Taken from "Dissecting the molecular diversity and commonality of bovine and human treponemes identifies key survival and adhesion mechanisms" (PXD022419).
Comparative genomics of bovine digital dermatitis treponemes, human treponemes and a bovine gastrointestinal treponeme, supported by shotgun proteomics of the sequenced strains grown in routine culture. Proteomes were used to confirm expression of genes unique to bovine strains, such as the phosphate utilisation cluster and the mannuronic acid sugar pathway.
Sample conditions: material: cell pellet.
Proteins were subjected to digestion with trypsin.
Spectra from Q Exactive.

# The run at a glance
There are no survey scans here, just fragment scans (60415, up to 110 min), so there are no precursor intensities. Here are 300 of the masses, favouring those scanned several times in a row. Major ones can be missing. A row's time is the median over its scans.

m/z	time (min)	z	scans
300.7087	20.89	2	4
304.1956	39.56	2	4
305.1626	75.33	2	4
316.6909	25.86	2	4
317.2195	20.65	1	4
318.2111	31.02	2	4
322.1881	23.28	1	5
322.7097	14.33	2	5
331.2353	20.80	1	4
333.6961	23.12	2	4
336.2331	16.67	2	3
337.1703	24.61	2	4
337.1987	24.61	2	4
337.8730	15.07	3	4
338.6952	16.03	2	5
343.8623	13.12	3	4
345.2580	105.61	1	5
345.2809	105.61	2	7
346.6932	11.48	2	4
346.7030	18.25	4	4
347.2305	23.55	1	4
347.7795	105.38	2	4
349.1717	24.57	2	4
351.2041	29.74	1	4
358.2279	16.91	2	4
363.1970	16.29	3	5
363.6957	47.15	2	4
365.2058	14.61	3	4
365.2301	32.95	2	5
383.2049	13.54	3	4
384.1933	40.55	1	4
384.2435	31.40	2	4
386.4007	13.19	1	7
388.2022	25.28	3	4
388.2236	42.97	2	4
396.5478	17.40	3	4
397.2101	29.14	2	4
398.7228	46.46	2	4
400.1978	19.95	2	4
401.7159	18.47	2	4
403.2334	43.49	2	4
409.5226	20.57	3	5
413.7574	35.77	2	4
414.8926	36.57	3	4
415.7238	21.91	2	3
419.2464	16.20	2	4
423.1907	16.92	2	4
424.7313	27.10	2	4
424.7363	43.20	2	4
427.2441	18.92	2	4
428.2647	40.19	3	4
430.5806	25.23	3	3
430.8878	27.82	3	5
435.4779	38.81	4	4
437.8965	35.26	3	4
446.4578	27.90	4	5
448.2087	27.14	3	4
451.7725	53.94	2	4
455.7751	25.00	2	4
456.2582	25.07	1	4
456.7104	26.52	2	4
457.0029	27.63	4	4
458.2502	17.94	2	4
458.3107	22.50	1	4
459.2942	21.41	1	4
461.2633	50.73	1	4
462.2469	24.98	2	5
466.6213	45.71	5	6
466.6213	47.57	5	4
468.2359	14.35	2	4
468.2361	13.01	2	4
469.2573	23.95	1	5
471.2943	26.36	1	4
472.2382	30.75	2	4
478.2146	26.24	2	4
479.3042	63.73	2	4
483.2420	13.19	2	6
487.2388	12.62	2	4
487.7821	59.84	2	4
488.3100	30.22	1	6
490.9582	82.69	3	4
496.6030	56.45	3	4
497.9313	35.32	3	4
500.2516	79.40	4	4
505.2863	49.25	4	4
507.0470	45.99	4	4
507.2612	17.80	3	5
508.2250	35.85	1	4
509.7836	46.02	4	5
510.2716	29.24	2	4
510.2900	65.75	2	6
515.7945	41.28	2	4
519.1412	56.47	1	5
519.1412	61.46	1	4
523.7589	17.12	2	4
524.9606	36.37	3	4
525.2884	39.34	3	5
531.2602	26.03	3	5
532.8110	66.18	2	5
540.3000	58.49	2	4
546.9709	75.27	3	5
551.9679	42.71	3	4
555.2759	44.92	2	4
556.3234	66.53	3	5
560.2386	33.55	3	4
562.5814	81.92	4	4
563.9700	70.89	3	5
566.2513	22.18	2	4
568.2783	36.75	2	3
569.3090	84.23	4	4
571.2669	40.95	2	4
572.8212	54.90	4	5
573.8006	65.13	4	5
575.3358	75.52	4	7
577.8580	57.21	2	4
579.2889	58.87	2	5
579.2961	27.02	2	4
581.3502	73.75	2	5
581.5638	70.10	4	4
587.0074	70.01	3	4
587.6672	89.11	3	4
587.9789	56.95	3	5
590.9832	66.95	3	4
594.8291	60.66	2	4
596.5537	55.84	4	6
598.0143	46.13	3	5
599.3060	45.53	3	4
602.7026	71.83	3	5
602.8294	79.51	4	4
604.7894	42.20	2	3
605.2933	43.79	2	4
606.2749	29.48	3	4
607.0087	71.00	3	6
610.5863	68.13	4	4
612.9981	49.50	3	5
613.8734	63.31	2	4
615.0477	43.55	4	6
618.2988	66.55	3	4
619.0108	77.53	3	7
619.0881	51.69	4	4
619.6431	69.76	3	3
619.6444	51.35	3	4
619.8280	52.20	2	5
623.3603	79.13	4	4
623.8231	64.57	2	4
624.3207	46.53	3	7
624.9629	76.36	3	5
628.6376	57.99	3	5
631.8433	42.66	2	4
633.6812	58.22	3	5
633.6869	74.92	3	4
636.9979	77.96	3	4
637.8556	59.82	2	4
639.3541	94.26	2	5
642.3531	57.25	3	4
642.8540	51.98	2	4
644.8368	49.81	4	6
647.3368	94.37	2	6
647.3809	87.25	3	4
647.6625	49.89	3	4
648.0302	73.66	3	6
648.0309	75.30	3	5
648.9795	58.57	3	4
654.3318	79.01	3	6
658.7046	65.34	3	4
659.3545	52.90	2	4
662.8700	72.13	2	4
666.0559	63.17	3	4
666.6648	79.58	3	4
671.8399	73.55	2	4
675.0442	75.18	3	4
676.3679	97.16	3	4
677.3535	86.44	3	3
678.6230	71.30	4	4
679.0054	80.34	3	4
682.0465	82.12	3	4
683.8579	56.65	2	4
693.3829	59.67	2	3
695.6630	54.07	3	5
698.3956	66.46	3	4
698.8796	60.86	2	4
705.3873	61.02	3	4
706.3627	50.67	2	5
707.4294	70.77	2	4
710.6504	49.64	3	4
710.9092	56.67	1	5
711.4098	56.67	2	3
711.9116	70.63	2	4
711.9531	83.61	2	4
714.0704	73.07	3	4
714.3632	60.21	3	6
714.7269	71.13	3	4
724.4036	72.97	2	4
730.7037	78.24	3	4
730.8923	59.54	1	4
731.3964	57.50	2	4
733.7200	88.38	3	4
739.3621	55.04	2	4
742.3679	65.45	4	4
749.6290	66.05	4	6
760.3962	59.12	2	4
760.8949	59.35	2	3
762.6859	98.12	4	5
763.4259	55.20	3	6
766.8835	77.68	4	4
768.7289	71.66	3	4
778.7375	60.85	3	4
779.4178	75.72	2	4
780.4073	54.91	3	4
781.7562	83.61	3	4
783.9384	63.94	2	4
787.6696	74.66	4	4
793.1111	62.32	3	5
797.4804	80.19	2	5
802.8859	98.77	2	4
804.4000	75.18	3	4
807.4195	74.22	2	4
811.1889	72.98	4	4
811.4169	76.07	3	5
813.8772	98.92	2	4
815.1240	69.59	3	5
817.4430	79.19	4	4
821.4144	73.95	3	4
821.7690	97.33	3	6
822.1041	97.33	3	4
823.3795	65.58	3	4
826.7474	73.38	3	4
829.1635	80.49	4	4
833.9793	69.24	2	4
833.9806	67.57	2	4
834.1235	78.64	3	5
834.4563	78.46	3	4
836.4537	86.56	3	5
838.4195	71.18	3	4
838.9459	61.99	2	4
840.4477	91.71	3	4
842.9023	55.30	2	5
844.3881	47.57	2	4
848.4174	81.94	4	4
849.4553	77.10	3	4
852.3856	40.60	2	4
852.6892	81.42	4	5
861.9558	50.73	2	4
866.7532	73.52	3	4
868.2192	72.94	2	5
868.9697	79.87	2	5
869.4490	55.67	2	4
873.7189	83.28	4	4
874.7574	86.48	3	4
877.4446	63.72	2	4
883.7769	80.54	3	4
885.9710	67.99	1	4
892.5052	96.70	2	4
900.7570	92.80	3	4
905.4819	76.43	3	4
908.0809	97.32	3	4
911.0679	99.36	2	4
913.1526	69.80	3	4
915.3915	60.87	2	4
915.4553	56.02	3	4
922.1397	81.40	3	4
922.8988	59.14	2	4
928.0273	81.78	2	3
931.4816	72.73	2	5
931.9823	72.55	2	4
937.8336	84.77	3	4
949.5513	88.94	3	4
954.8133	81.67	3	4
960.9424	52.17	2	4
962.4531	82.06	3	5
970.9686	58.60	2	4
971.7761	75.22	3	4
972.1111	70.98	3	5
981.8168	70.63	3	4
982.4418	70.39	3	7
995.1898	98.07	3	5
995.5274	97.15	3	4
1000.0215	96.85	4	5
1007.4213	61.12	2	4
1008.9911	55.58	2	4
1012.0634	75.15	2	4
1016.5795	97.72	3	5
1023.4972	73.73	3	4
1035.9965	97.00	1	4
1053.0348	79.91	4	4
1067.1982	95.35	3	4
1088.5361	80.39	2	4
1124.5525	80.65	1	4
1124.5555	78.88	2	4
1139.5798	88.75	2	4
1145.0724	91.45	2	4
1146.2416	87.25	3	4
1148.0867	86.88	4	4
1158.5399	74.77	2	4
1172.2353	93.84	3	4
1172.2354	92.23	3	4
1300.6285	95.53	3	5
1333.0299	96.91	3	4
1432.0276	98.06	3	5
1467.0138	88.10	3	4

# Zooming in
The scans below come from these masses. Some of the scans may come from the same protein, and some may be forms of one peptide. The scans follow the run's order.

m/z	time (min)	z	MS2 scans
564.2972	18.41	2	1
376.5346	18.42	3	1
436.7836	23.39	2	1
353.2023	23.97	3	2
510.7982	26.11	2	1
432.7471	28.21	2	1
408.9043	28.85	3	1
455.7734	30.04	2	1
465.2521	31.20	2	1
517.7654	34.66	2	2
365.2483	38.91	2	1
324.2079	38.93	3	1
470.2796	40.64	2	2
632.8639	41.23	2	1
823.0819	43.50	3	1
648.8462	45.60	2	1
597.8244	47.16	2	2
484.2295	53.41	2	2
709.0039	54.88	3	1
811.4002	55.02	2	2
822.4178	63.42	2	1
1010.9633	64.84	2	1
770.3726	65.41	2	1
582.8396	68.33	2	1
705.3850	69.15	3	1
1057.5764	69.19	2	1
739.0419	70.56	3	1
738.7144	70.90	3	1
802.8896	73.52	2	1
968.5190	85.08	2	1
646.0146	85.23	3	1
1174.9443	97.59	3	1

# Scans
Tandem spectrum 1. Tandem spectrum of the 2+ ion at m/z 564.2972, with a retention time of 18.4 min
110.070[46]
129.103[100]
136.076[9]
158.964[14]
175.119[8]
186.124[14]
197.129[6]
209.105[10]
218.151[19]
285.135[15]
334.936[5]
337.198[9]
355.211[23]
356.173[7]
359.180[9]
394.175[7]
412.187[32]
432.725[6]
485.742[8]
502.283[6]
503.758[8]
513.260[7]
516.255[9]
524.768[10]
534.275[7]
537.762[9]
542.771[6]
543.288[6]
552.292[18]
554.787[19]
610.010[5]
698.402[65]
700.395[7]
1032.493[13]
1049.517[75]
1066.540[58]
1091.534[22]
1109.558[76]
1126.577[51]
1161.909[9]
Peptide: EGKDPVFHAK
Est. probability: 0.90
Protein: Putative sodium/glutamine symporter GlnT (glnT, A0A0B7GUF9, Treponema phagedenis)
Identified fragments:
mz,ion
110.070,H immonium
129.103,y1-H2O
218.151,y2
337.198,y3-H2O
355.211,y3
356.173,internal-FHA
412.187,b4-H2O
502.283,y4
552.292,internal-PVFHA
698.402,y6

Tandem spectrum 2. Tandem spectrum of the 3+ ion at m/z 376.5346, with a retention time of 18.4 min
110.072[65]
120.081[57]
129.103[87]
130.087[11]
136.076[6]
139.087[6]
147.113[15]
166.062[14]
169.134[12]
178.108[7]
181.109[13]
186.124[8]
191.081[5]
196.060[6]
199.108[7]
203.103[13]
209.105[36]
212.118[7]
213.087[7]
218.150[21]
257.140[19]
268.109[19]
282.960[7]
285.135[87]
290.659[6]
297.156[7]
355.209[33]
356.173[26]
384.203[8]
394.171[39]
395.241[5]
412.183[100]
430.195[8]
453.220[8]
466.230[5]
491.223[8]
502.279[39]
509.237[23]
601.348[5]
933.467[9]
Same neutral mass as scan 1, at another charge and at about the same time. The peaks in common include scan 1's y2, y3 and y4.
Peptide: EGKDPVFHAK
Est. probability: 0.99
Protein: Putative sodium/glutamine symporter GlnT (glnT, A0A0B7GUF9, Treponema phagedenis)
Identified fragments:
mz,ion
110.072,H immonium
120.081,F immonium
129.103,y1-H2O
130.087,y1-NH3
147.113,y1
178.108,y3++
181.109,internal-HA-CO
186.124,internal-GK
209.105,internal-HA
213.087,internal-DP
218.150,y2
257.140,internal-FH-CO
285.135,internal-FH
297.156,b3-H2O
355.209,y3
356.173,internal-FHA
384.203,internal-VFH
412.183,b4-H2O
430.195,b4
502.279,y4
509.237,b5-H2O
601.348,y5

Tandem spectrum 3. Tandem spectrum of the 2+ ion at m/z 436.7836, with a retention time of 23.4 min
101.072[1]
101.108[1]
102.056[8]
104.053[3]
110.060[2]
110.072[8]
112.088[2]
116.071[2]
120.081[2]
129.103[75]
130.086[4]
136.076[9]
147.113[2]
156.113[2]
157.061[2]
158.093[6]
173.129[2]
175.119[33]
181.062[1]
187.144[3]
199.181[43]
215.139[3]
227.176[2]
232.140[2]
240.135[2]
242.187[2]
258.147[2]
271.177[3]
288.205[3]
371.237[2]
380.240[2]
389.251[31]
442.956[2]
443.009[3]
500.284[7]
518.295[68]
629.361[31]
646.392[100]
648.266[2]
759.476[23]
Peptide: LLKETIR
Est. probability: 0.99
Protein: Putative sodium/glutamine symporter GlnT (glnT, A0A0B7GUF9, Treponema phagedenis)
Identified fragments:
mz,ion
101.108,K immonium
102.056,E immonium
112.088,R-NH3 immonium
158.093,y1-NH3
175.119,y1
187.144,internal-TI-CO
199.181,a2
215.139,internal-TI
227.176,b2
240.135,internal-KE-H2O
242.187,internal-LK
258.147,internal-KE
271.177,y2-NH3
288.205,y2
371.237,y3-H2O
380.240,y6++
389.251,y3
500.284,y4-H2O
518.295,y4
629.361,y5-NH3
646.392,y5
759.476,y6

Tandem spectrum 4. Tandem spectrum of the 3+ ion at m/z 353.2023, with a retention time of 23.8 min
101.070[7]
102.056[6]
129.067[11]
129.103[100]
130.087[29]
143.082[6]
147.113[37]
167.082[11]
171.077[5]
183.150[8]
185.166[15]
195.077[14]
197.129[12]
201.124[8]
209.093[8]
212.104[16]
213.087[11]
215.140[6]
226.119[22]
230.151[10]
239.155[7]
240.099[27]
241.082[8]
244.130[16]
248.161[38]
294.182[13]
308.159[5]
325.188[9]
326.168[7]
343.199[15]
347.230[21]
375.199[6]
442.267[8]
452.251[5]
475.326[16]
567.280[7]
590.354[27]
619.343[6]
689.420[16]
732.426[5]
Peptide: IDPLDTQKK
Est. probability: 0.90
Protein: V-type ATP synthase alpha chain (atpA, A0A0B7GUZ0, Treponema phagedenis)
Identified fragments:
mz,ion
101.070,Q immonium
129.103,y1-H2O
130.087,y1-NH3
147.113,y1
201.124,a2
308.159,b3-H2O
326.168,b3
619.343,y5
732.426,y6
Likely co-fragmented peptide: QELVDKVTK, 3+, precursor 353.87. Ions: y2 248.161, y3 347.230, y4 475.326, y5 590.354, y6 689.420

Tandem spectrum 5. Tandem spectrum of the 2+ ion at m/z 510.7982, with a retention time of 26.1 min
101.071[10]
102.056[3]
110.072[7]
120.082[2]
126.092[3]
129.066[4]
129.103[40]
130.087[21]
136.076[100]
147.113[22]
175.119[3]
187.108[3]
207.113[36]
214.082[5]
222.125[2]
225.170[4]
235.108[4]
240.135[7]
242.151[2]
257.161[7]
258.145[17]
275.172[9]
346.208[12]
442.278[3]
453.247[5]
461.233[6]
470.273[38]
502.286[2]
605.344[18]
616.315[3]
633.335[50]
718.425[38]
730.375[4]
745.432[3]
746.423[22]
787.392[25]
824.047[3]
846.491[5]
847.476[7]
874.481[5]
Peptide: RLAEYIQK
Est. probability: 0.99
Protein: Ribose-5-phosphate isomerase A (rpiA, A0A0B7H081, Treponema phagedenis)
Identified fragments:
mz,ion
101.071,Q immonium
102.056,E immonium
129.103,y1-H2O
130.087,y1-NH3
136.076,Y immonium
147.113,y1
242.151,internal-IQ
257.161,y2-H2O
258.145,y2-NH3
275.172,y2
442.278,a4
453.247,b4-NH3
470.273,b4
502.286,p-NH3++
605.344,a5
616.315,b5-NH3
633.335,b5
718.425,a6
746.423,b6
846.491,a7
874.481,b7

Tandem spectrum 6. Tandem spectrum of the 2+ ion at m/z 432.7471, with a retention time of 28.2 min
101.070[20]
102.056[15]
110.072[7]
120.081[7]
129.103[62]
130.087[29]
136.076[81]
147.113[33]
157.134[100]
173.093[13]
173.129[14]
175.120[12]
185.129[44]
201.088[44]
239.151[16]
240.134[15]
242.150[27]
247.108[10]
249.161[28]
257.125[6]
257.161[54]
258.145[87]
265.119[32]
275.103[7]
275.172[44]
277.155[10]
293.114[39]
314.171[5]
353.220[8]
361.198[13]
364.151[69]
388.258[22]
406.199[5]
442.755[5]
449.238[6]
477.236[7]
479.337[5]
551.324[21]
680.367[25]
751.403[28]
Compared with scan 5, this peptide measures about 156.10 Da lighter. Recurring here: scan 5's y1 and y2. Shifted by that mass: scan 5's b4 to 314.171 (b3 here), b5 to 477.236 (b4 here).
Peptide: LAEYIQK
Est. probability: 0.98
Protein: Ribose-5-phosphate isomerase A (rpiA, A0A0B7H081, Treponema phagedenis)
Identified fragments:
mz,ion
101.070,Q immonium
102.056,E immonium
129.103,y1-H2O
130.087,y1-NH3
136.076,Y immonium
147.113,y1
157.134,a2
173.093,internal-AE-CO
185.129,b2
201.088,internal-AE
242.150,internal-IQ
249.161,internal-YI-CO
257.161,y2-H2O
258.145,y2-NH3
265.119,internal-EY-CO
275.103,internal-EY-H2O
275.172,y2
277.155,internal-YI
293.114,internal-EY
314.171,b3
364.151,internal-AEY
388.258,y3
406.199,internal-EYI
449.238,a4
477.236,b4
551.324,y4
680.367,y5
751.403,y6

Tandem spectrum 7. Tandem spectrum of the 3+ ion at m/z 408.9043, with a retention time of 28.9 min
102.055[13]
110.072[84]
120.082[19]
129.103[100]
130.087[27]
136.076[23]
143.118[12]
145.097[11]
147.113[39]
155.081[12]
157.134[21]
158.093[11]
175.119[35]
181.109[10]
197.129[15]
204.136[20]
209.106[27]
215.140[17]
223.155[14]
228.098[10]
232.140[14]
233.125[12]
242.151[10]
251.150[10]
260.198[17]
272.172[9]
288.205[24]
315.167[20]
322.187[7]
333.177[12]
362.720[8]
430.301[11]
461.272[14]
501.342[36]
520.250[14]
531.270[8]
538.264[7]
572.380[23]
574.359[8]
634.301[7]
Peptide: HAIDTLIKEGK
Est. probability: 0.99
Protein: Ribose-5-phosphate isomerase A (rpiA, A0A0B7H081, Treponema phagedenis)
Identified fragments:
mz,ion
102.055,E immonium
110.072,H immonium
129.103,y1-H2O
130.087,y1-NH3
147.113,y1
181.109,a2
204.136,y2
209.106,b2
315.167,y3-H2O
322.187,b3
333.177,y3
461.272,y4
520.250,b5-H2O
538.264,b5
574.359,y5

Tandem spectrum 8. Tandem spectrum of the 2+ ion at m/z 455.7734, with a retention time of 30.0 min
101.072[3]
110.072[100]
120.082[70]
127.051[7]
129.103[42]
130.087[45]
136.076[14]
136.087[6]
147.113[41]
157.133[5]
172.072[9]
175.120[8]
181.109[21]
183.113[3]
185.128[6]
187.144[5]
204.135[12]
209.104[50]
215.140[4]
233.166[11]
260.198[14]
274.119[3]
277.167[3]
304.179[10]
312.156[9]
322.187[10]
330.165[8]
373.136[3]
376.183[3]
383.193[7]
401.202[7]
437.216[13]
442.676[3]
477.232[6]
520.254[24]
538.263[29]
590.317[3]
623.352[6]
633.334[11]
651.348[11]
Compared with scan 7, the neutral mass is about 314.16 Da lighter. Recurring here: that scan's b2, b3, b5 and y1. Shifted by that mass: scan 7's y5 to 260.198 (y2 here).
Peptide: HAIDTLIK
Est. probability: 0.99
Protein: Ribose-5-phosphate isomerase A (rpiA, A0A0B7H081, Treponema phagedenis)
Identified fragments:
mz,ion
110.072,H immonium
129.103,y1-H2O
130.087,y1-NH3
147.113,y1
157.133,internal-AI-CO
181.109,a2
185.128,internal-AI
187.144,internal-TL-CO
209.104,b2
215.140,internal-TL
260.198,y2
304.179,b3-H2O
312.156,internal-IDT-H2O
322.187,b3
330.165,internal-IDT
401.202,internal-AIDT
437.216,b4
520.254,b5-H2O
538.263,b5
623.352,a6
633.334,b6-H2O
651.348,b6

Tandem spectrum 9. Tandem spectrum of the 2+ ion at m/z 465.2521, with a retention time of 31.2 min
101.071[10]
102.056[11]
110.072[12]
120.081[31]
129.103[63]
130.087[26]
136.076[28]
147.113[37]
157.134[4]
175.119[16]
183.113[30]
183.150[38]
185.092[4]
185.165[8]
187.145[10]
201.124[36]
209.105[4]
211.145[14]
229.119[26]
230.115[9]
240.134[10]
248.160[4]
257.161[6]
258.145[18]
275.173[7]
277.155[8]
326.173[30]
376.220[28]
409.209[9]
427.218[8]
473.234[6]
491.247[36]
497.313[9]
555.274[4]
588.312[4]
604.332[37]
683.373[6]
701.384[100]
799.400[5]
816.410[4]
Against scan 4, the neutral mass is about 128.10 Da lighter. Recurring here: scan 4's b3 and y1. Moved by the same mass: scan 4's y5 to 491.247 (y4 here), y6 to 604.332 (y5 here).
Peptide: IDPLDTQK
Est. probability: 0.99
Protein: V-type ATP synthase alpha chain (atpA, A0A0B7GUZ0, Treponema phagedenis)
Identified fragments:
mz,ion
101.071,Q immonium
129.103,y1-H2O
130.087,y1-NH3
147.113,y1
183.150,internal-PL-CO
201.124,a2
211.145,internal-PL
229.119,b2
230.115,internal-TQ
257.161,y2-H2O
258.145,y2-NH3
275.173,y2
326.173,b3
376.220,y3
427.218,internal-PLDT
473.234,y4-H2O
491.247,y4
604.332,y5
683.373,y6-H2O
701.384,y6
816.410,y7

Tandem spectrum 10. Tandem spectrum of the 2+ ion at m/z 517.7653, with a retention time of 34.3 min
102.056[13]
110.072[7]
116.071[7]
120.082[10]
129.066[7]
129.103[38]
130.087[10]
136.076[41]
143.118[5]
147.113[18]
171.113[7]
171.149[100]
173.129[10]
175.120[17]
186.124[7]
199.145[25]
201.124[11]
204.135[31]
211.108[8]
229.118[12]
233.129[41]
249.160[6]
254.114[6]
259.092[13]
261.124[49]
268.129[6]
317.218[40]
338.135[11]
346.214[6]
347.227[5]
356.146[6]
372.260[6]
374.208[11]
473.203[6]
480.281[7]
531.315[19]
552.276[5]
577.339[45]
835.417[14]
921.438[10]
Peptide: IGDSMPSSLK
Est. probability: 0.90
Protein: L-serine dehydratase (sdaAA, A0A0B7GSP1, Treponema phagedenis)
Identified fragments:
mz,ion
129.103,y1-H2O
130.087,y1-NH3
143.118,a2
147.113,y1
171.113,b2
268.129,b3-H2O
347.227,y3
531.315,y5
921.438,y9
Likely co-fragmented peptide: VVEEPYIGK, 2+, precursor 517.28. Ions: b2 199.145, y2 204.135, y3 317.218, y4 480.281, y5 577.339, y7 835.417

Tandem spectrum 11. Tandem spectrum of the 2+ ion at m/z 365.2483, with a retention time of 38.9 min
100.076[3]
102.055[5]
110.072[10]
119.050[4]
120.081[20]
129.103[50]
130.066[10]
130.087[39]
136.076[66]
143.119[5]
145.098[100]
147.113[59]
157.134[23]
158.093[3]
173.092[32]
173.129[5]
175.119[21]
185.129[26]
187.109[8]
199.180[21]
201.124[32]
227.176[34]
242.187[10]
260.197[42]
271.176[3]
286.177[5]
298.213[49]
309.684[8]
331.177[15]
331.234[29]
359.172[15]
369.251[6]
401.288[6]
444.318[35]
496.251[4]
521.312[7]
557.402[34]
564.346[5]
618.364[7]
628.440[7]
Peptide: TAILALK
Est. probability: 0.99
Protein: Putative sodium/glutamine symporter GlnT (glnT, A0A0B7GUF9, Treponema phagedenis)
Identified fragments:
mz,ion
129.103,y1-H2O
130.087,y1-NH3
145.098,a2
147.113,y1
157.134,internal-AI-CO
173.092,b2
185.129,internal-AI
199.180,internal-IL-CO
227.176,internal-IL
242.187,y2-H2O
260.197,y2
286.177,b3
298.213,internal-AIL
331.234,y3
369.251,internal-AILA
444.318,y4
557.402,y5
628.440,y6

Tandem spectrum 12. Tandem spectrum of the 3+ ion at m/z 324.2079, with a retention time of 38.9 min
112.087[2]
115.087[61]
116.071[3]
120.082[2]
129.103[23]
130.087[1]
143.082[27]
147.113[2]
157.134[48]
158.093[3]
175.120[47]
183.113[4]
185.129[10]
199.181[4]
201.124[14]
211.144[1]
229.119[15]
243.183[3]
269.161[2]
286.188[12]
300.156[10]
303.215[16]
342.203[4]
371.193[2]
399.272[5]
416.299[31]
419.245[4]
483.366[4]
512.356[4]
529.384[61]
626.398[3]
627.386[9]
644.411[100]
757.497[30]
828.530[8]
Peptide: AAALDLLKR
Est. probability: 0.99
Protein: V-type ATP synthase alpha chain (atpA, A0A0B7GUZ0, Treponema phagedenis)
Identified fragments:
mz,ion
112.087,R-NH3 immonium
115.087,a2
143.082,b2
157.134,internal-AL-CO
158.093,y1-NH3
175.120,y1
185.129,internal-AL
201.124,internal-LD-CO
229.119,internal-LD
286.188,y2-NH3
300.156,internal-ALD
303.215,y2
342.203,internal-LDL
371.193,internal-AALD
399.272,y3-NH3
416.299,y3
512.356,y4-NH3
529.384,y4
626.398,y5-H2O
627.386,y5-NH3
644.411,y5
757.497,y6
828.530,y7

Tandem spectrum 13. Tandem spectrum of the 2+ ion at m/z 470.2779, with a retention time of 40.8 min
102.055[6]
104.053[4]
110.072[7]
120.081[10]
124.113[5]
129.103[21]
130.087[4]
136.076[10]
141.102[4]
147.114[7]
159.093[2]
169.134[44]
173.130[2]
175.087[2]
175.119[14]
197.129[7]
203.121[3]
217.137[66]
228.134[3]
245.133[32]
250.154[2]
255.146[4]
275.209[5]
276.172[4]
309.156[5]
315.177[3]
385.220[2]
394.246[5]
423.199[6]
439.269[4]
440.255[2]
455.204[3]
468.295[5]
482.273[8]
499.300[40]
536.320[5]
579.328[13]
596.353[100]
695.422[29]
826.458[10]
Peptide: IMVPPNIR
Est. probability: 0.99
Protein: V-type ATP synthase alpha chain (atpA, A0A0B7GUZ0, Treponema phagedenis)
Identified fragments:
mz,ion
104.053,M immonium
169.134,internal-VP-CO
175.119,y1
197.129,internal-VP
217.137,a2
228.134,internal-NI
245.133,b2
250.154,y4++
309.156,internal-PPN
385.220,y3-NH3
482.273,y4-NH3
499.300,y4
579.328,y5-NH3
596.353,y5
695.422,y6
826.458,y7

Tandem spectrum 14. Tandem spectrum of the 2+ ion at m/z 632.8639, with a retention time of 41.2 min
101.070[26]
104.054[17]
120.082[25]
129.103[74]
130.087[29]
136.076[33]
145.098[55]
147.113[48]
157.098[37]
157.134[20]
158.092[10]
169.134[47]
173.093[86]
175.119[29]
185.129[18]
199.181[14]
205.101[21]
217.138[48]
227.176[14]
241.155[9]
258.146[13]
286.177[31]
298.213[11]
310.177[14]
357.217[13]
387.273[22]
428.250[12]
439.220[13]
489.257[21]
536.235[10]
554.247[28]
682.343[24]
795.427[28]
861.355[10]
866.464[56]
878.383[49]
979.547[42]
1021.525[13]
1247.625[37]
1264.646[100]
Compared with scan 11, this peptide measures about 535.23 Da heavier. Shared peaks include that scan's b2, b3 and y1. Moved by the same mass: that scan's y2 to 795.427 (y6 here), y3 to 866.464 (y7 here), y4 to 979.547 (y8 here).
Peptide: TAILALKDYEK
Est. probability: 0.99
Protein: Putative sodium/glutamine symporter GlnT (glnT, A0A0B7GUF9, Treponema phagedenis)
Identified fragments:
mz,ion
129.103,y1-H2O
130.087,y1-NH3
136.076,Y immonium
145.098,a2
147.113,y1
157.134,internal-AI-CO
173.093,b2
185.129,internal-AI
199.181,internal-IL-CO
227.176,internal-IL
258.146,y2-H2O
286.177,b3
298.213,internal-AIL
357.217,internal-LKD
428.250,internal-ALKD
439.220,y3
536.235,y4-H2O
554.247,y4
682.343,y5
795.427,y6
866.464,y7
979.547,y8

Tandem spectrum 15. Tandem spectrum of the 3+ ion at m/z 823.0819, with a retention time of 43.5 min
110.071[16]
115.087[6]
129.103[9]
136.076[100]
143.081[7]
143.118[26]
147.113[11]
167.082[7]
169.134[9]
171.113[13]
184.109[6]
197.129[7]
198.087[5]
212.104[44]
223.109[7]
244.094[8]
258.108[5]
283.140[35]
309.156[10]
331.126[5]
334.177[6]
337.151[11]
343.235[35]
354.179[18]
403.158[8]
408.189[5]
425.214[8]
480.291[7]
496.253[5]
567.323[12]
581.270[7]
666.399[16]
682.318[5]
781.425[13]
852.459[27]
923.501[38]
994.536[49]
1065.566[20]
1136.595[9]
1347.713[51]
Peptide: GLYSNEAGIGSAPNAAAAADVSHPVK
Est. probability: 0.99
Protein: Putative sodium/glutamine symporter GlnT (glnT, A0A0B7GUF9, Treponema phagedenis)
Identified fragments:
mz,ion
110.071,H immonium
115.087,internal-AA-CO
129.103,y1-H2O
136.076,Y immonium
143.081,internal-AA
143.118,a2
147.113,y1
169.134,internal-PV-CO
171.113,b2
184.109,internal-PN-CO
197.129,internal-PV
212.104,internal-PN
244.094,internal-NE
258.108,internal-EAG
283.140,internal-APN
331.126,internal-SNE
334.177,b3
343.235,y3
354.179,internal-APNA
425.214,internal-PNAAA
480.291,y4
496.253,internal-PNAAAA
567.323,y5
666.399,y6
781.425,y7
852.459,y8
923.501,y9
994.536,y10
1065.566,y11
1136.595,y12
1347.713,y14

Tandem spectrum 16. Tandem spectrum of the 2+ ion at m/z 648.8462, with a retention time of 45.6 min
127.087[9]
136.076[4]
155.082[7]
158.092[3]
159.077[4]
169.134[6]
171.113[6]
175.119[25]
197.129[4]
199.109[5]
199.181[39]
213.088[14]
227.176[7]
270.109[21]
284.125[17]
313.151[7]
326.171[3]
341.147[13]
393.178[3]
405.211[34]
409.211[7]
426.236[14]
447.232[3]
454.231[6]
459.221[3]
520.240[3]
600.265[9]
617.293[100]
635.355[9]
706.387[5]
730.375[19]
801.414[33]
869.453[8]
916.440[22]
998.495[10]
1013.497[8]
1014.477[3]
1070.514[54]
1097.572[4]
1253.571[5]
Peptide: LIGPDALPDTER
Est. probability: 0.99
Protein: V-type ATP synthase alpha chain (atpA, A0A0B7GUZ0, Treponema phagedenis)
Identified fragments:
mz,ion
127.087,internal-GP-CO
155.082,internal-GP
158.092,y1-NH3
171.113,internal-IG
175.119,y1
199.181,a2
213.088,internal-PD
227.176,b2
270.109,internal-GPD
284.125,internal-PDA
326.171,internal-LPD
341.147,internal-GPDA
405.211,y3
520.240,y4
600.265,y5-NH3
617.293,y5
730.375,y6
801.414,y7
916.440,y8
1013.497,y9
1070.514,y10

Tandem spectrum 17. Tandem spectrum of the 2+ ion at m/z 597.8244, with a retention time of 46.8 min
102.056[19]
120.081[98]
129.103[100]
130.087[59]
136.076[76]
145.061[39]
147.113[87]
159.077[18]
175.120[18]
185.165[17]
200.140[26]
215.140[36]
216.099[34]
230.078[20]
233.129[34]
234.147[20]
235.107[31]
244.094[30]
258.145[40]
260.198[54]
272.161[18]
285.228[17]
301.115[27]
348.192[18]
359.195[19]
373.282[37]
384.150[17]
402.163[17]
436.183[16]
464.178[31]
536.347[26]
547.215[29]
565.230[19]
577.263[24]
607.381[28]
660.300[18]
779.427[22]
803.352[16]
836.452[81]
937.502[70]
Peptide: SGLTGGDAYLLK
Est. probability: 0.99
Protein: L-serine dehydratase (sdaAA, A0A0B7GSP1, Treponema phagedenis)
Identified fragments:
mz,ion
129.103,y1-H2O
130.087,y1-NH3
136.076,Y immonium
145.061,b2
147.113,y1
159.077,internal-TG
215.140,internal-LT
216.099,internal-TGG
230.078,internal-GGD
235.107,internal-AY
244.094,internal-GDA
258.145,b3
260.198,y2
272.161,internal-GLT
301.115,internal-GGDA
348.192,internal-AYL
359.195,b4
373.282,y3
536.347,y4
607.381,y5
779.427,y7
836.452,y8
937.502,y9

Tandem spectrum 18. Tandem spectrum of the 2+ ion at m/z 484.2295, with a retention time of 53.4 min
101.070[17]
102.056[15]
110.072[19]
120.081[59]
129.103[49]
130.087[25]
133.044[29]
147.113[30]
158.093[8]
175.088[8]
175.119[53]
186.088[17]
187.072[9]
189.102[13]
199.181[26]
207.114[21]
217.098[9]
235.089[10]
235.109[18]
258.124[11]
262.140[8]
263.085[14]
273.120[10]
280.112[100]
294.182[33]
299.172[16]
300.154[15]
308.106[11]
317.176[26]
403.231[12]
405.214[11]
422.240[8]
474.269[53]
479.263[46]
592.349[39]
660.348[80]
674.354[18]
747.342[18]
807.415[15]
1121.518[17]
Peptide: C[Carbamidomethyl]FWALDR
Est. probability: 0.99
Protein: V-type ATP synthase alpha chain (atpA, A0A0B7GUZ0, Treponema phagedenis)
Identified fragments:
mz,ion
120.081,F immonium
133.044,a1
158.093,y1-NH3
175.119,y1
258.124,internal-WA
273.120,y2-NH3
280.112,a2
300.154,internal-ALD
308.106,b2
403.231,y3
474.269,y4
660.348,y5
807.415,y6

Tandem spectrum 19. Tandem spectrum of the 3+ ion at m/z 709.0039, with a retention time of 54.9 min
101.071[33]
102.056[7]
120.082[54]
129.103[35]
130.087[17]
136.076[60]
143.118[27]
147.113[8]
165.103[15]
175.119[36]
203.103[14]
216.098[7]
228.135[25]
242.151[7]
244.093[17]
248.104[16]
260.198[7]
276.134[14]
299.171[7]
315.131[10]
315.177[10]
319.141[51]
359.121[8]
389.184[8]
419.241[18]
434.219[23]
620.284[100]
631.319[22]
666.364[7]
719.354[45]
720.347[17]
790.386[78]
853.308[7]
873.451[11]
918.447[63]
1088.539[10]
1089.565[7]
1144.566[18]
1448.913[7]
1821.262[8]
Peptide: TTYENEDIAGIQAVGEQMR
Est. probability: 0.99
Protein: V-type ATP synthase alpha chain (atpA, A0A0B7GUZ0, Treponema phagedenis)
Identified fragments:
mz,ion
101.071,Q immonium
102.056,E immonium
136.076,Y immonium
175.119,y1
203.103,b2
216.098,internal-EN-CO
228.135,internal-AVG
242.151,internal-IQ
244.093,internal-EN
299.171,internal-GIQ
315.131,internal-GEQ
359.121,internal-NED
434.219,y3
620.284,y5
719.354,y6
790.386,y7
918.447,y8

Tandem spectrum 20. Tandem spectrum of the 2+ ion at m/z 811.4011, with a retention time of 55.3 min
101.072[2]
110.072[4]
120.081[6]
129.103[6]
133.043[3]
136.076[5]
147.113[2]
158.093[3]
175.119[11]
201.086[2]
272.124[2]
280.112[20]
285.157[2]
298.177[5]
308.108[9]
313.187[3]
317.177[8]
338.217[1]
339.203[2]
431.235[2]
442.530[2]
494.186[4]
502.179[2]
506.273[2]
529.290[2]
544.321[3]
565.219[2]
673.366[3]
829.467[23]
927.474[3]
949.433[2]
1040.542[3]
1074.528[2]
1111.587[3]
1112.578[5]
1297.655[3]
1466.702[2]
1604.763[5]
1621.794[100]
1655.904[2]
Peptide: C[Carbamidomethyl]FWALDRELANAR
Est. probability: 0.99
Protein: V-type ATP synthase alpha chain (atpA, A0A0B7GUZ0, Treponema phagedenis)
Identified fragments:
mz,ion
120.081,F immonium
133.043,a1
158.093,y1-NH3
175.119,y1
280.112,a2
308.108,b2
431.235,y4
494.186,b3
529.290,y9++
544.321,y5
565.219,b4
673.366,y6
829.467,y7
927.474,y8-NH3
949.433,b7
1040.542,y9-NH3
1111.587,y10-NH3
1297.655,y11-NH3
1621.794,p

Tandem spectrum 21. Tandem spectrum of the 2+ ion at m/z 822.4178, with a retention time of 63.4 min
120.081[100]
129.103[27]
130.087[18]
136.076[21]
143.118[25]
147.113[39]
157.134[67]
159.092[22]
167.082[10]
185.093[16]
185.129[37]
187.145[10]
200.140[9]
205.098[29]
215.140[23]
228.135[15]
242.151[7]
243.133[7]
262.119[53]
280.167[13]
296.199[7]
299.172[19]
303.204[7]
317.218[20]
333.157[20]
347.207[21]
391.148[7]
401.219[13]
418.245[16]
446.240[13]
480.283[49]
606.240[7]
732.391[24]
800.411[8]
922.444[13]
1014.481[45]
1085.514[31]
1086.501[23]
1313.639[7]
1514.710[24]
Peptide: AIFGGIAGSC[Carbamidomethyl]MVYGIK
Est. probability: 0.90
Protein: Putative sodium/glutamine symporter GlnT (glnT, A0A0B7GUF9, Treponema phagedenis)
Identified fragments:
mz,ion
120.081,F immonium
129.103,y1-H2O
130.087,y1-NH3
136.076,Y immonium
147.113,y1
157.134,a2
185.129,b2
205.098,internal-FG
228.135,internal-GGI
242.151,internal-GIA
262.119,internal-FGG
299.172,internal-GGIA
317.218,y3
391.148,internal-C[Carbamidomethyl]MV
418.245,a5
446.240,b5
480.283,y4
1014.481,y9
1085.514,y10

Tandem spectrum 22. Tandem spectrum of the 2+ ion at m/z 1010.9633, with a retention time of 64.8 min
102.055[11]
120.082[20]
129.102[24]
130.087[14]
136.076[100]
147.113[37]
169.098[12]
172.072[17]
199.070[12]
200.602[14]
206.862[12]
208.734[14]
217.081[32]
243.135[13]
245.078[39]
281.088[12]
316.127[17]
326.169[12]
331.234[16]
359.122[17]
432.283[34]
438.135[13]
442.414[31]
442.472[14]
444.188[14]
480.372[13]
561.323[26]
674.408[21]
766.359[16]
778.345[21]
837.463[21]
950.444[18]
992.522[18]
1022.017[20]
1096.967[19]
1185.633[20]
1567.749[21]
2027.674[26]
Peptide: DENGGSYGGPSYYIETALK
Est. probability: 0.90
Protein: Putative sodium/glutamine symporter GlnT (glnT, A0A0B7GUF9, Treponema phagedenis)
Identified fragments:
mz,ion
102.055,E immonium
129.102,y1-H2O
130.087,y1-NH3
136.076,Y immonium
147.113,y1
172.072,internal-NG
217.081,a2
243.135,internal-IE
245.078,b2
316.127,internal-NGGS
331.234,y3
359.122,b3
432.283,y4
561.323,y5
674.408,y6
837.463,y7

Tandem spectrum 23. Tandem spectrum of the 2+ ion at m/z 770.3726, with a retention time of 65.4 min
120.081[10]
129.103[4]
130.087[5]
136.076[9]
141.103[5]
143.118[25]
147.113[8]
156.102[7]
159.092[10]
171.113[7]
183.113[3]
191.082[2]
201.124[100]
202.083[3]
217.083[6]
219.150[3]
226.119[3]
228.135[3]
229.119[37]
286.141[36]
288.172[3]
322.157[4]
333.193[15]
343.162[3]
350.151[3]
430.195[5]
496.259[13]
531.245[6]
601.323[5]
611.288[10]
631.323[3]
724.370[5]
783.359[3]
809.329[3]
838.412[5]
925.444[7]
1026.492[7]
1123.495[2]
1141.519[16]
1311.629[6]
Peptide: DIGIDTSNLDYWK
Est. probability: 0.99
Protein: Putative sodium/glutamine symporter GlnT (glnT, A0A0B7GUF9, Treponema phagedenis)
Identified fragments:
mz,ion
129.103,y1-H2O
130.087,y1-NH3
136.076,Y immonium
143.118,internal-IG-CO
147.113,y1
159.092,W immonium
171.113,internal-IG
201.124,a2
202.083,internal-SN
217.083,internal-DT
228.135,internal-NL
229.119,b2
286.141,b3
322.157,internal-YW-CO
333.193,y2
343.162,internal-NLD
350.151,internal-YW
430.195,internal-SNLD
496.259,y3
611.288,y4
724.370,y5
838.412,y6
925.444,y7
1026.492,y8
1141.519,y9
1311.629,y11

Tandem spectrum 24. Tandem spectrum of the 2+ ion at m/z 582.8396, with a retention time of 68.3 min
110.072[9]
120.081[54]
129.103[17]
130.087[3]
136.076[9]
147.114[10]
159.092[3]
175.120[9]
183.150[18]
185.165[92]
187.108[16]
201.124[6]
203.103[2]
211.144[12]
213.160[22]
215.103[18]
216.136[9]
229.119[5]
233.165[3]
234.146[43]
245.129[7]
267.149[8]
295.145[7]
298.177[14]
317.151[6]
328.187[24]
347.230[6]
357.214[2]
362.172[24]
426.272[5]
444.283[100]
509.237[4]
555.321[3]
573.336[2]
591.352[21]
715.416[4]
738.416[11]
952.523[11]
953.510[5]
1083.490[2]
Peptide: VIDVFFPLSK
Est. probability: 0.99
Protein: V-type ATP synthase alpha chain (atpA, A0A0B7GUZ0, Treponema phagedenis)
Identified fragments:
mz,ion
120.081,F immonium
129.103,y1-H2O
130.087,y1-NH3
147.114,y1
183.150,internal-PL-CO
185.165,a2
187.108,internal-DV-CO
201.124,internal-LS
211.144,internal-PL
213.160,b2
215.103,internal-DV
216.136,y2-H2O
229.119,internal-ID
234.146,y2
245.129,internal-FP
267.149,internal-FF-CO
295.145,internal-FF
298.177,internal-PLS
328.187,b3
347.230,y3
362.172,internal-DVF
426.272,y4-H2O
444.283,y4
591.352,y5
738.416,y6
952.523,y8

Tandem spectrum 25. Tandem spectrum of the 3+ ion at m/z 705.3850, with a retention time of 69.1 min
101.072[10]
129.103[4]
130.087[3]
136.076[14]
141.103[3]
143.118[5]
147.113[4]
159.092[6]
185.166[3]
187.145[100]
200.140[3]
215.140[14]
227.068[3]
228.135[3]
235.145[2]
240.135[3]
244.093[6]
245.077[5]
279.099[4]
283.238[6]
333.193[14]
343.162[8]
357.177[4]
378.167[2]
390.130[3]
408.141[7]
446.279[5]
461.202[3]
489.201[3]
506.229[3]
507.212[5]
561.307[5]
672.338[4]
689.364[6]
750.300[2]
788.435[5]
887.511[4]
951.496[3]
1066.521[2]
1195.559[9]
Peptide: IVASPTAGSC[Carbamidomethyl]GILPAALGSMIK
Est. probability: 0.60
Protein: L-serine dehydratase (sdaAA, A0A0B7GSP1, Treponema phagedenis), if the peptide is right
Identified fragments:
mz,ion
129.103,y1-H2O
130.087,y1-NH3
147.113,y1
185.166,a2
887.511,y9
951.496,y20++
Likely co-fragmented peptide: TIEDYVQDIWK, 2+, precursor 705.35. Ions: b2 215.140, y2 333.193, y3 446.279, y4 561.307, y5 689.364, y6 788.435, y8 1066.521, y9 1195.559

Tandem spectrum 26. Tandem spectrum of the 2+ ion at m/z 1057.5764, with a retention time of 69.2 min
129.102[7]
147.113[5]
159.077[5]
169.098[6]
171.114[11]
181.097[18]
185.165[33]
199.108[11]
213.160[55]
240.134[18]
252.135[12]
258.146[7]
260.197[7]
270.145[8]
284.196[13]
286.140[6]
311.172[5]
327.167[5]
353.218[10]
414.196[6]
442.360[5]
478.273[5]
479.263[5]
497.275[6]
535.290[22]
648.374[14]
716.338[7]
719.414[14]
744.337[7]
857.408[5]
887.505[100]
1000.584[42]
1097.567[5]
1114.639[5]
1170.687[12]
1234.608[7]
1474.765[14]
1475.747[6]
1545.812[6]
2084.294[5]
Peptide: IVASPTAGSC[Carbamidomethyl]GILPAALGSMIK
Est. probability: 0.99
Protein: L-serine dehydratase (sdaAA, A0A0B7GSP1, Treponema phagedenis)
Identified fragments:
mz,ion
129.102,y1-H2O
147.113,y1
159.077,internal-AS
169.098,internal-PA
171.114,internal-VA
181.097,internal-PT-H2O
185.165,a2
199.108,internal-PT
213.160,b2
240.134,internal-PAA
252.135,internal-PTA-H2O
258.146,internal-VAS
260.197,y2
270.145,internal-PTA
284.196,b3
286.140,internal-SPT
327.167,internal-PTAG
353.218,b4-H2O
414.196,internal-PTAGS
478.273,y4
497.275,internal-PAALGS
535.290,y5
648.374,y6
719.414,y7
887.505,y9
1000.584,y10
1170.687,y12
1474.765,y15
1545.812,y16

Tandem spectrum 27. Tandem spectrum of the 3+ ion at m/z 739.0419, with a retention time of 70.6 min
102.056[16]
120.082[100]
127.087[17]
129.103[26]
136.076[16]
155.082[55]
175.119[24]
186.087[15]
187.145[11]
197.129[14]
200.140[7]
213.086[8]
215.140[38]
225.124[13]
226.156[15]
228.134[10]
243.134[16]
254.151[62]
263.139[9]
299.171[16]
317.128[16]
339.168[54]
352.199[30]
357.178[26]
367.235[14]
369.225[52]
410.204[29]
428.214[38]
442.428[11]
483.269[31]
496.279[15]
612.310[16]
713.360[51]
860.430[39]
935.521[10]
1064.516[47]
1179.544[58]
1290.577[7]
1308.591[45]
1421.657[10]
Peptide: ELNAIPGVIEN[Deamidated]GFFTENPPR
Est. probability: 0.99
Protein: Ribose-5-phosphate isomerase A (rpiA, A0A0B7H081, Treponema phagedenis)
Identified fragments:
mz,ion
102.056,a1
120.082,F immonium
127.087,internal-PG-CO
155.082,internal-PG
175.119,y1
186.087,internal-NA
200.140,internal-LN-CO
215.140,a2
225.124,b2-H2O
228.134,internal-LN
243.134,b2
254.151,internal-PGV
299.171,internal-LNA
339.168,b3-H2O
352.199,y3-NH3
357.178,b3
367.235,internal-IPGV
369.225,y3
410.204,b4-H2O
428.214,b4
483.269,y4
496.279,internal-PGVIE
612.310,y5
713.360,y6
860.430,y7
1064.516,y9
1179.544,y10
1290.577,y11-H2O
1308.591,y11

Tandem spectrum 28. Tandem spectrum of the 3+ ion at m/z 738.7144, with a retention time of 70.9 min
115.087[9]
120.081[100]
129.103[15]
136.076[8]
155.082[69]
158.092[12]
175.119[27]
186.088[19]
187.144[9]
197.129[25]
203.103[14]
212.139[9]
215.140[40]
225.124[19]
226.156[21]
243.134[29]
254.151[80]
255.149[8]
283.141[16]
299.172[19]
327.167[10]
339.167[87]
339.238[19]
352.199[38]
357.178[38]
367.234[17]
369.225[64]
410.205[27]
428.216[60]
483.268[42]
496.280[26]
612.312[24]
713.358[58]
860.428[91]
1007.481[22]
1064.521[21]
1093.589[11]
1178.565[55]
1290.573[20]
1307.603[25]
Against scan 27, this peptide measures about 0.98 Da lighter. Shared peaks include that scan's b4, y1, y3, y4, y5, y6, y7 and y9. Moved by the same mass: scan 27's y10 to 1178.565, y11 to 1307.603.
Peptide: ELNAIPGVIENGFFTENPPR
Est. probability: 0.99
Protein: Ribose-5-phosphate isomerase A (rpiA, A0A0B7H081, Treponema phagedenis)
Identified fragments:
mz,ion
120.081,F immonium
155.082,internal-PG
158.092,y1-NH3
175.119,y1
186.088,internal-NA
215.140,a2
225.124,b2-H2O
243.134,b2
254.151,internal-PGV
255.149,y2-NH3
299.172,internal-LNA
339.167,b3-H2O
352.199,y3-NH3
357.178,b3
367.234,internal-IPGV
369.225,y3
410.205,b4-H2O
428.216,b4
483.268,y4
496.280,internal-PGVIE
612.312,y5
713.358,y6
860.428,y7
1064.521,y9
1178.565,y10
1290.573,y11-NH3
1307.603,y11

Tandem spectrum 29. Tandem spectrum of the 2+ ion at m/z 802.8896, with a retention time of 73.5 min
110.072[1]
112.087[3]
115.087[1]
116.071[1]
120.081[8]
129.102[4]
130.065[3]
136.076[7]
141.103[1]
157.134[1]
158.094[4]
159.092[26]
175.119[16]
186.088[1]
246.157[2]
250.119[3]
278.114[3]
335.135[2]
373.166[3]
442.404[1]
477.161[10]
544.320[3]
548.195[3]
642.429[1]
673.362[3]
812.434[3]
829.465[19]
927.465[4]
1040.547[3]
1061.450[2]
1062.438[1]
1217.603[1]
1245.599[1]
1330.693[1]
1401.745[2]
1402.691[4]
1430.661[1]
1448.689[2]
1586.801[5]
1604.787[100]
Compared with scan 20, the neutral mass is about 17.02 Da lighter. Recurring here: that scan's y1, y5, y6 and y7. Moved by the same mass: that scan's b3 to 477.161, b4 to 548.195.
Peptide: C[Pyro-carbamidomethyl]FWALDRELANAR
Est. probability: 0.70
Protein: V-type ATP synthase alpha chain (atpA, A0A0B7GUZ0, Treponema phagedenis), if the peptide is right
Identified fragments:
mz,ion
112.087,R-NH3 immonium
120.081,F immonium
158.094,y1-NH3
159.092,W immonium
175.119,y1
186.088,internal-AN
246.157,y2
477.161,b3
544.320,y5
548.195,b4
673.362,y6
812.434,y7-NH3
829.465,y7
927.465,y8-NH3
1040.547,y9-NH3
1061.450,b8
1430.661,b12

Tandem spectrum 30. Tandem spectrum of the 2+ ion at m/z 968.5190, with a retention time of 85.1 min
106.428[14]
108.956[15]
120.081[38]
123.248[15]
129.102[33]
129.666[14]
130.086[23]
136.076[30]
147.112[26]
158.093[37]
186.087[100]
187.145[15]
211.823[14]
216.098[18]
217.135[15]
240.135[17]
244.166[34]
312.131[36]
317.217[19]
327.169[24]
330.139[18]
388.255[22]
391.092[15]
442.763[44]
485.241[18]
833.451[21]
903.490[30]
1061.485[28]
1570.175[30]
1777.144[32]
Peptide: NASGVTLAFTAAEMALAGIK
Est. probability: 0.90
Protein: L-serine dehydratase (sdaAA, A0A0B7GSP1, Treponema phagedenis)
Identified fragments:
mz,ion
120.081,F immonium
129.102,y1-H2O
130.086,y1-NH3
147.112,y1
158.093,a2
186.087,b2
216.098,internal-ASG
312.131,b4-H2O
317.217,y3
330.139,b4
388.255,y4
903.490,y9

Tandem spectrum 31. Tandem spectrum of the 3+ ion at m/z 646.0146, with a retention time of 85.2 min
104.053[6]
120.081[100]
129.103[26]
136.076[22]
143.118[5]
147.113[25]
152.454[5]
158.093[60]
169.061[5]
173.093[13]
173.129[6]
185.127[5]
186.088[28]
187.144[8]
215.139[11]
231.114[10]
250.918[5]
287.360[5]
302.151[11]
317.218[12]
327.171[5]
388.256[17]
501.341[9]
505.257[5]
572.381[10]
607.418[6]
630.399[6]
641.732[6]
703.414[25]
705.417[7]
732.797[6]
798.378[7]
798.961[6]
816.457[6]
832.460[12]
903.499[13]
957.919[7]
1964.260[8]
Same neutral mass as scan 30, in a different charge state and at about the same time. Shared peaks include scan 30's b2, y1, y3, y4 and y9.
Peptide: NASGVTLAFTAAEMALAGIK
Est. probability: 0.90
Protein: L-serine dehydratase (sdaAA, A0A0B7GSP1, Treponema phagedenis)
Identified fragments:
mz,ion
104.053,M immonium
120.081,F immonium
129.103,y1-H2O
147.113,y1
158.093,a2
169.061,b2-NH3
173.093,internal-TA
185.127,internal-LA
186.088,b2
187.144,internal-TL-CO
215.139,internal-TL
317.218,y3
388.256,y4
501.341,y5
572.381,y6
703.414,y7
832.460,y8
903.499,y9

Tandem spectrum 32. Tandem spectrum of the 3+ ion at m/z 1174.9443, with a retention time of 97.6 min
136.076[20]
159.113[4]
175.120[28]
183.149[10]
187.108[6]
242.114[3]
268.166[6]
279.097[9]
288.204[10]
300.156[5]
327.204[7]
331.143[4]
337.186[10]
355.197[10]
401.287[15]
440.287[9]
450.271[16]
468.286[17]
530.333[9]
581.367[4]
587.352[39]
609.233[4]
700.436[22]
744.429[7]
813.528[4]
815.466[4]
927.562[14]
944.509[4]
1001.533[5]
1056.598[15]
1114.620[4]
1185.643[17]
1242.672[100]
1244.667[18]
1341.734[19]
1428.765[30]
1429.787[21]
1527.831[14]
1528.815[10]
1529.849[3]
Peptide: ISGPILYAEGLSSC[Carbamidomethyl]GLYDVVSVGEENLIGEIIR
Est. probability: 0.99
Protein: V-type ATP synthase alpha chain (atpA, A0A0B7GUZ0, Treponema phagedenis)
Identified fragments:
mz,ion
136.076,Y immonium
159.113,internal-VS-CO
175.120,y1
187.108,internal-VS
242.114,internal-SGP
268.166,internal-GPI
279.097,internal-YD
288.204,y2
300.156,internal-EGL
327.204,a4
331.143,internal-C[Carbamidomethyl]GL
337.186,b4-H2O
355.197,b4
401.287,y3
440.287,a5
450.271,b5-H2O
468.286,b5
530.333,y4
581.367,b6
587.352,y5
700.436,y6
744.429,b7
813.528,y7
815.466,b8
927.562,y8
944.509,b9
1001.533,b10
1056.598,y9
1114.620,b11
1185.643,y10
1242.672,y11
1341.734,y12
1428.765,y13
1527.831,y14

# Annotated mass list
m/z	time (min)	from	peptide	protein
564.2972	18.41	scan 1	EGKDPVFHAK	glnT
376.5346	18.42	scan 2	EGKDPVFHAK	glnT
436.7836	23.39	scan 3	LLKETIR	glnT
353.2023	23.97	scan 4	IDPLDTQKK	atpA
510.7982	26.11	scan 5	RLAEYIQK	rpiA
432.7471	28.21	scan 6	LAEYIQK	rpiA
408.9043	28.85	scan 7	HAIDTLIKEGK	rpiA
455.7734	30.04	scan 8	HAIDTLIK	rpiA
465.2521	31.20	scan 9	IDPLDTQK	atpA
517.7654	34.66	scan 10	IGDSMPSSLK	sdaAA
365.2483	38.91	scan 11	TAILALK	glnT
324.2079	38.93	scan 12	AAALDLLKR	atpA
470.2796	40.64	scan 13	IMVPPNIR	atpA
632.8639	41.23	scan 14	TAILALKDYEK	glnT
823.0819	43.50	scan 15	GLYSNEAGIGSAPNAAAAADVSHPVK	glnT
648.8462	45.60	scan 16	LIGPDALPDTER	atpA
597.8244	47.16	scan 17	SGLTGGDAYLLK	sdaAA
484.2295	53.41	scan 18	C[Carbamidomethyl]FWALDR	atpA
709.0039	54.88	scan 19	TTYENEDIAGIQAVGEQMR	atpA
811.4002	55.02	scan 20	C[Carbamidomethyl]FWALDRELANAR	atpA
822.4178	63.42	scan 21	AIFGGIAGSC[Carbamidomethyl]MVYGIK	glnT
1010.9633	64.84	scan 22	DENGGSYGGPSYYIETALK	glnT
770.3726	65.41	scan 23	DIGIDTSNLDYWK	glnT
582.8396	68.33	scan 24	VIDVFFPLSK	atpA
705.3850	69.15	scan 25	IVASPTAGSC[Carbamidomethyl]GILPAALGSMIK (uncertain)	sdaAA, if the peptide is right
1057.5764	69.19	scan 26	IVASPTAGSC[Carbamidomethyl]GILPAALGSMIK	sdaAA
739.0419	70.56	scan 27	ELNAIPGVIEN[Deamidated]GFFTENPPR	rpiA
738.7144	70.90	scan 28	ELNAIPGVIENGFFTENPPR	rpiA
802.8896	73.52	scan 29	C[Pyro-carbamidomethyl]FWALDRELANAR (uncertain)	atpA, if the peptide is right
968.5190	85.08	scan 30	NASGVTLAFTAAEMALAGIK	sdaAA
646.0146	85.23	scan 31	NASGVTLAFTAAEMALAGIK	sdaAA
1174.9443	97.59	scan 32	ISGPILYAEGLSSC[Carbamidomethyl]GLYDVVSVGEENLIGEIIR	atpA

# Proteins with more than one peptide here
- Scans 1, 2, 3, 11, 14, 15, 21, 22 and 23: 8 peptides of Putative sodium/glutamine symporter GlnT (glnT, A0A0B7GUF9, Treponema phagedenis). These scans cover residues 42-48, 122-140, 252-267, 269-294, 434-444 and 448-470 of its 470 residues.
- Scans 4, 9, 12, 13, 16, 18, 19, 20, 24 and 32: 10 peptides of V-type ATP synthase alpha chain (atpA, A0A0B7GUZ0, Treponema phagedenis). These scans cover residues 12-44, 111-119, 158-165, 223-232, 417-429, 463-471, 481-492 and 564-582 of its 597 residues. Scan 29 may belong here too.
- Scans 5, 6, 7, 8, 27 and 28: 5 peptides of Ribose-5-phosphate isomerase A (rpiA, A0A0B7H081, Treponema phagedenis). These scans cover residues 17-27, 48-55 and 211-230 of its 243 residues.
- Scans 10, 17, 26, 30 and 31: 4 peptides of L-serine dehydratase (sdaAA, A0A0B7GSP1, Treponema phagedenis). These scans cover residues 67-78, 112-133, 226-245 and 260-269 of its 308 residues. Scan 25 may belong here too.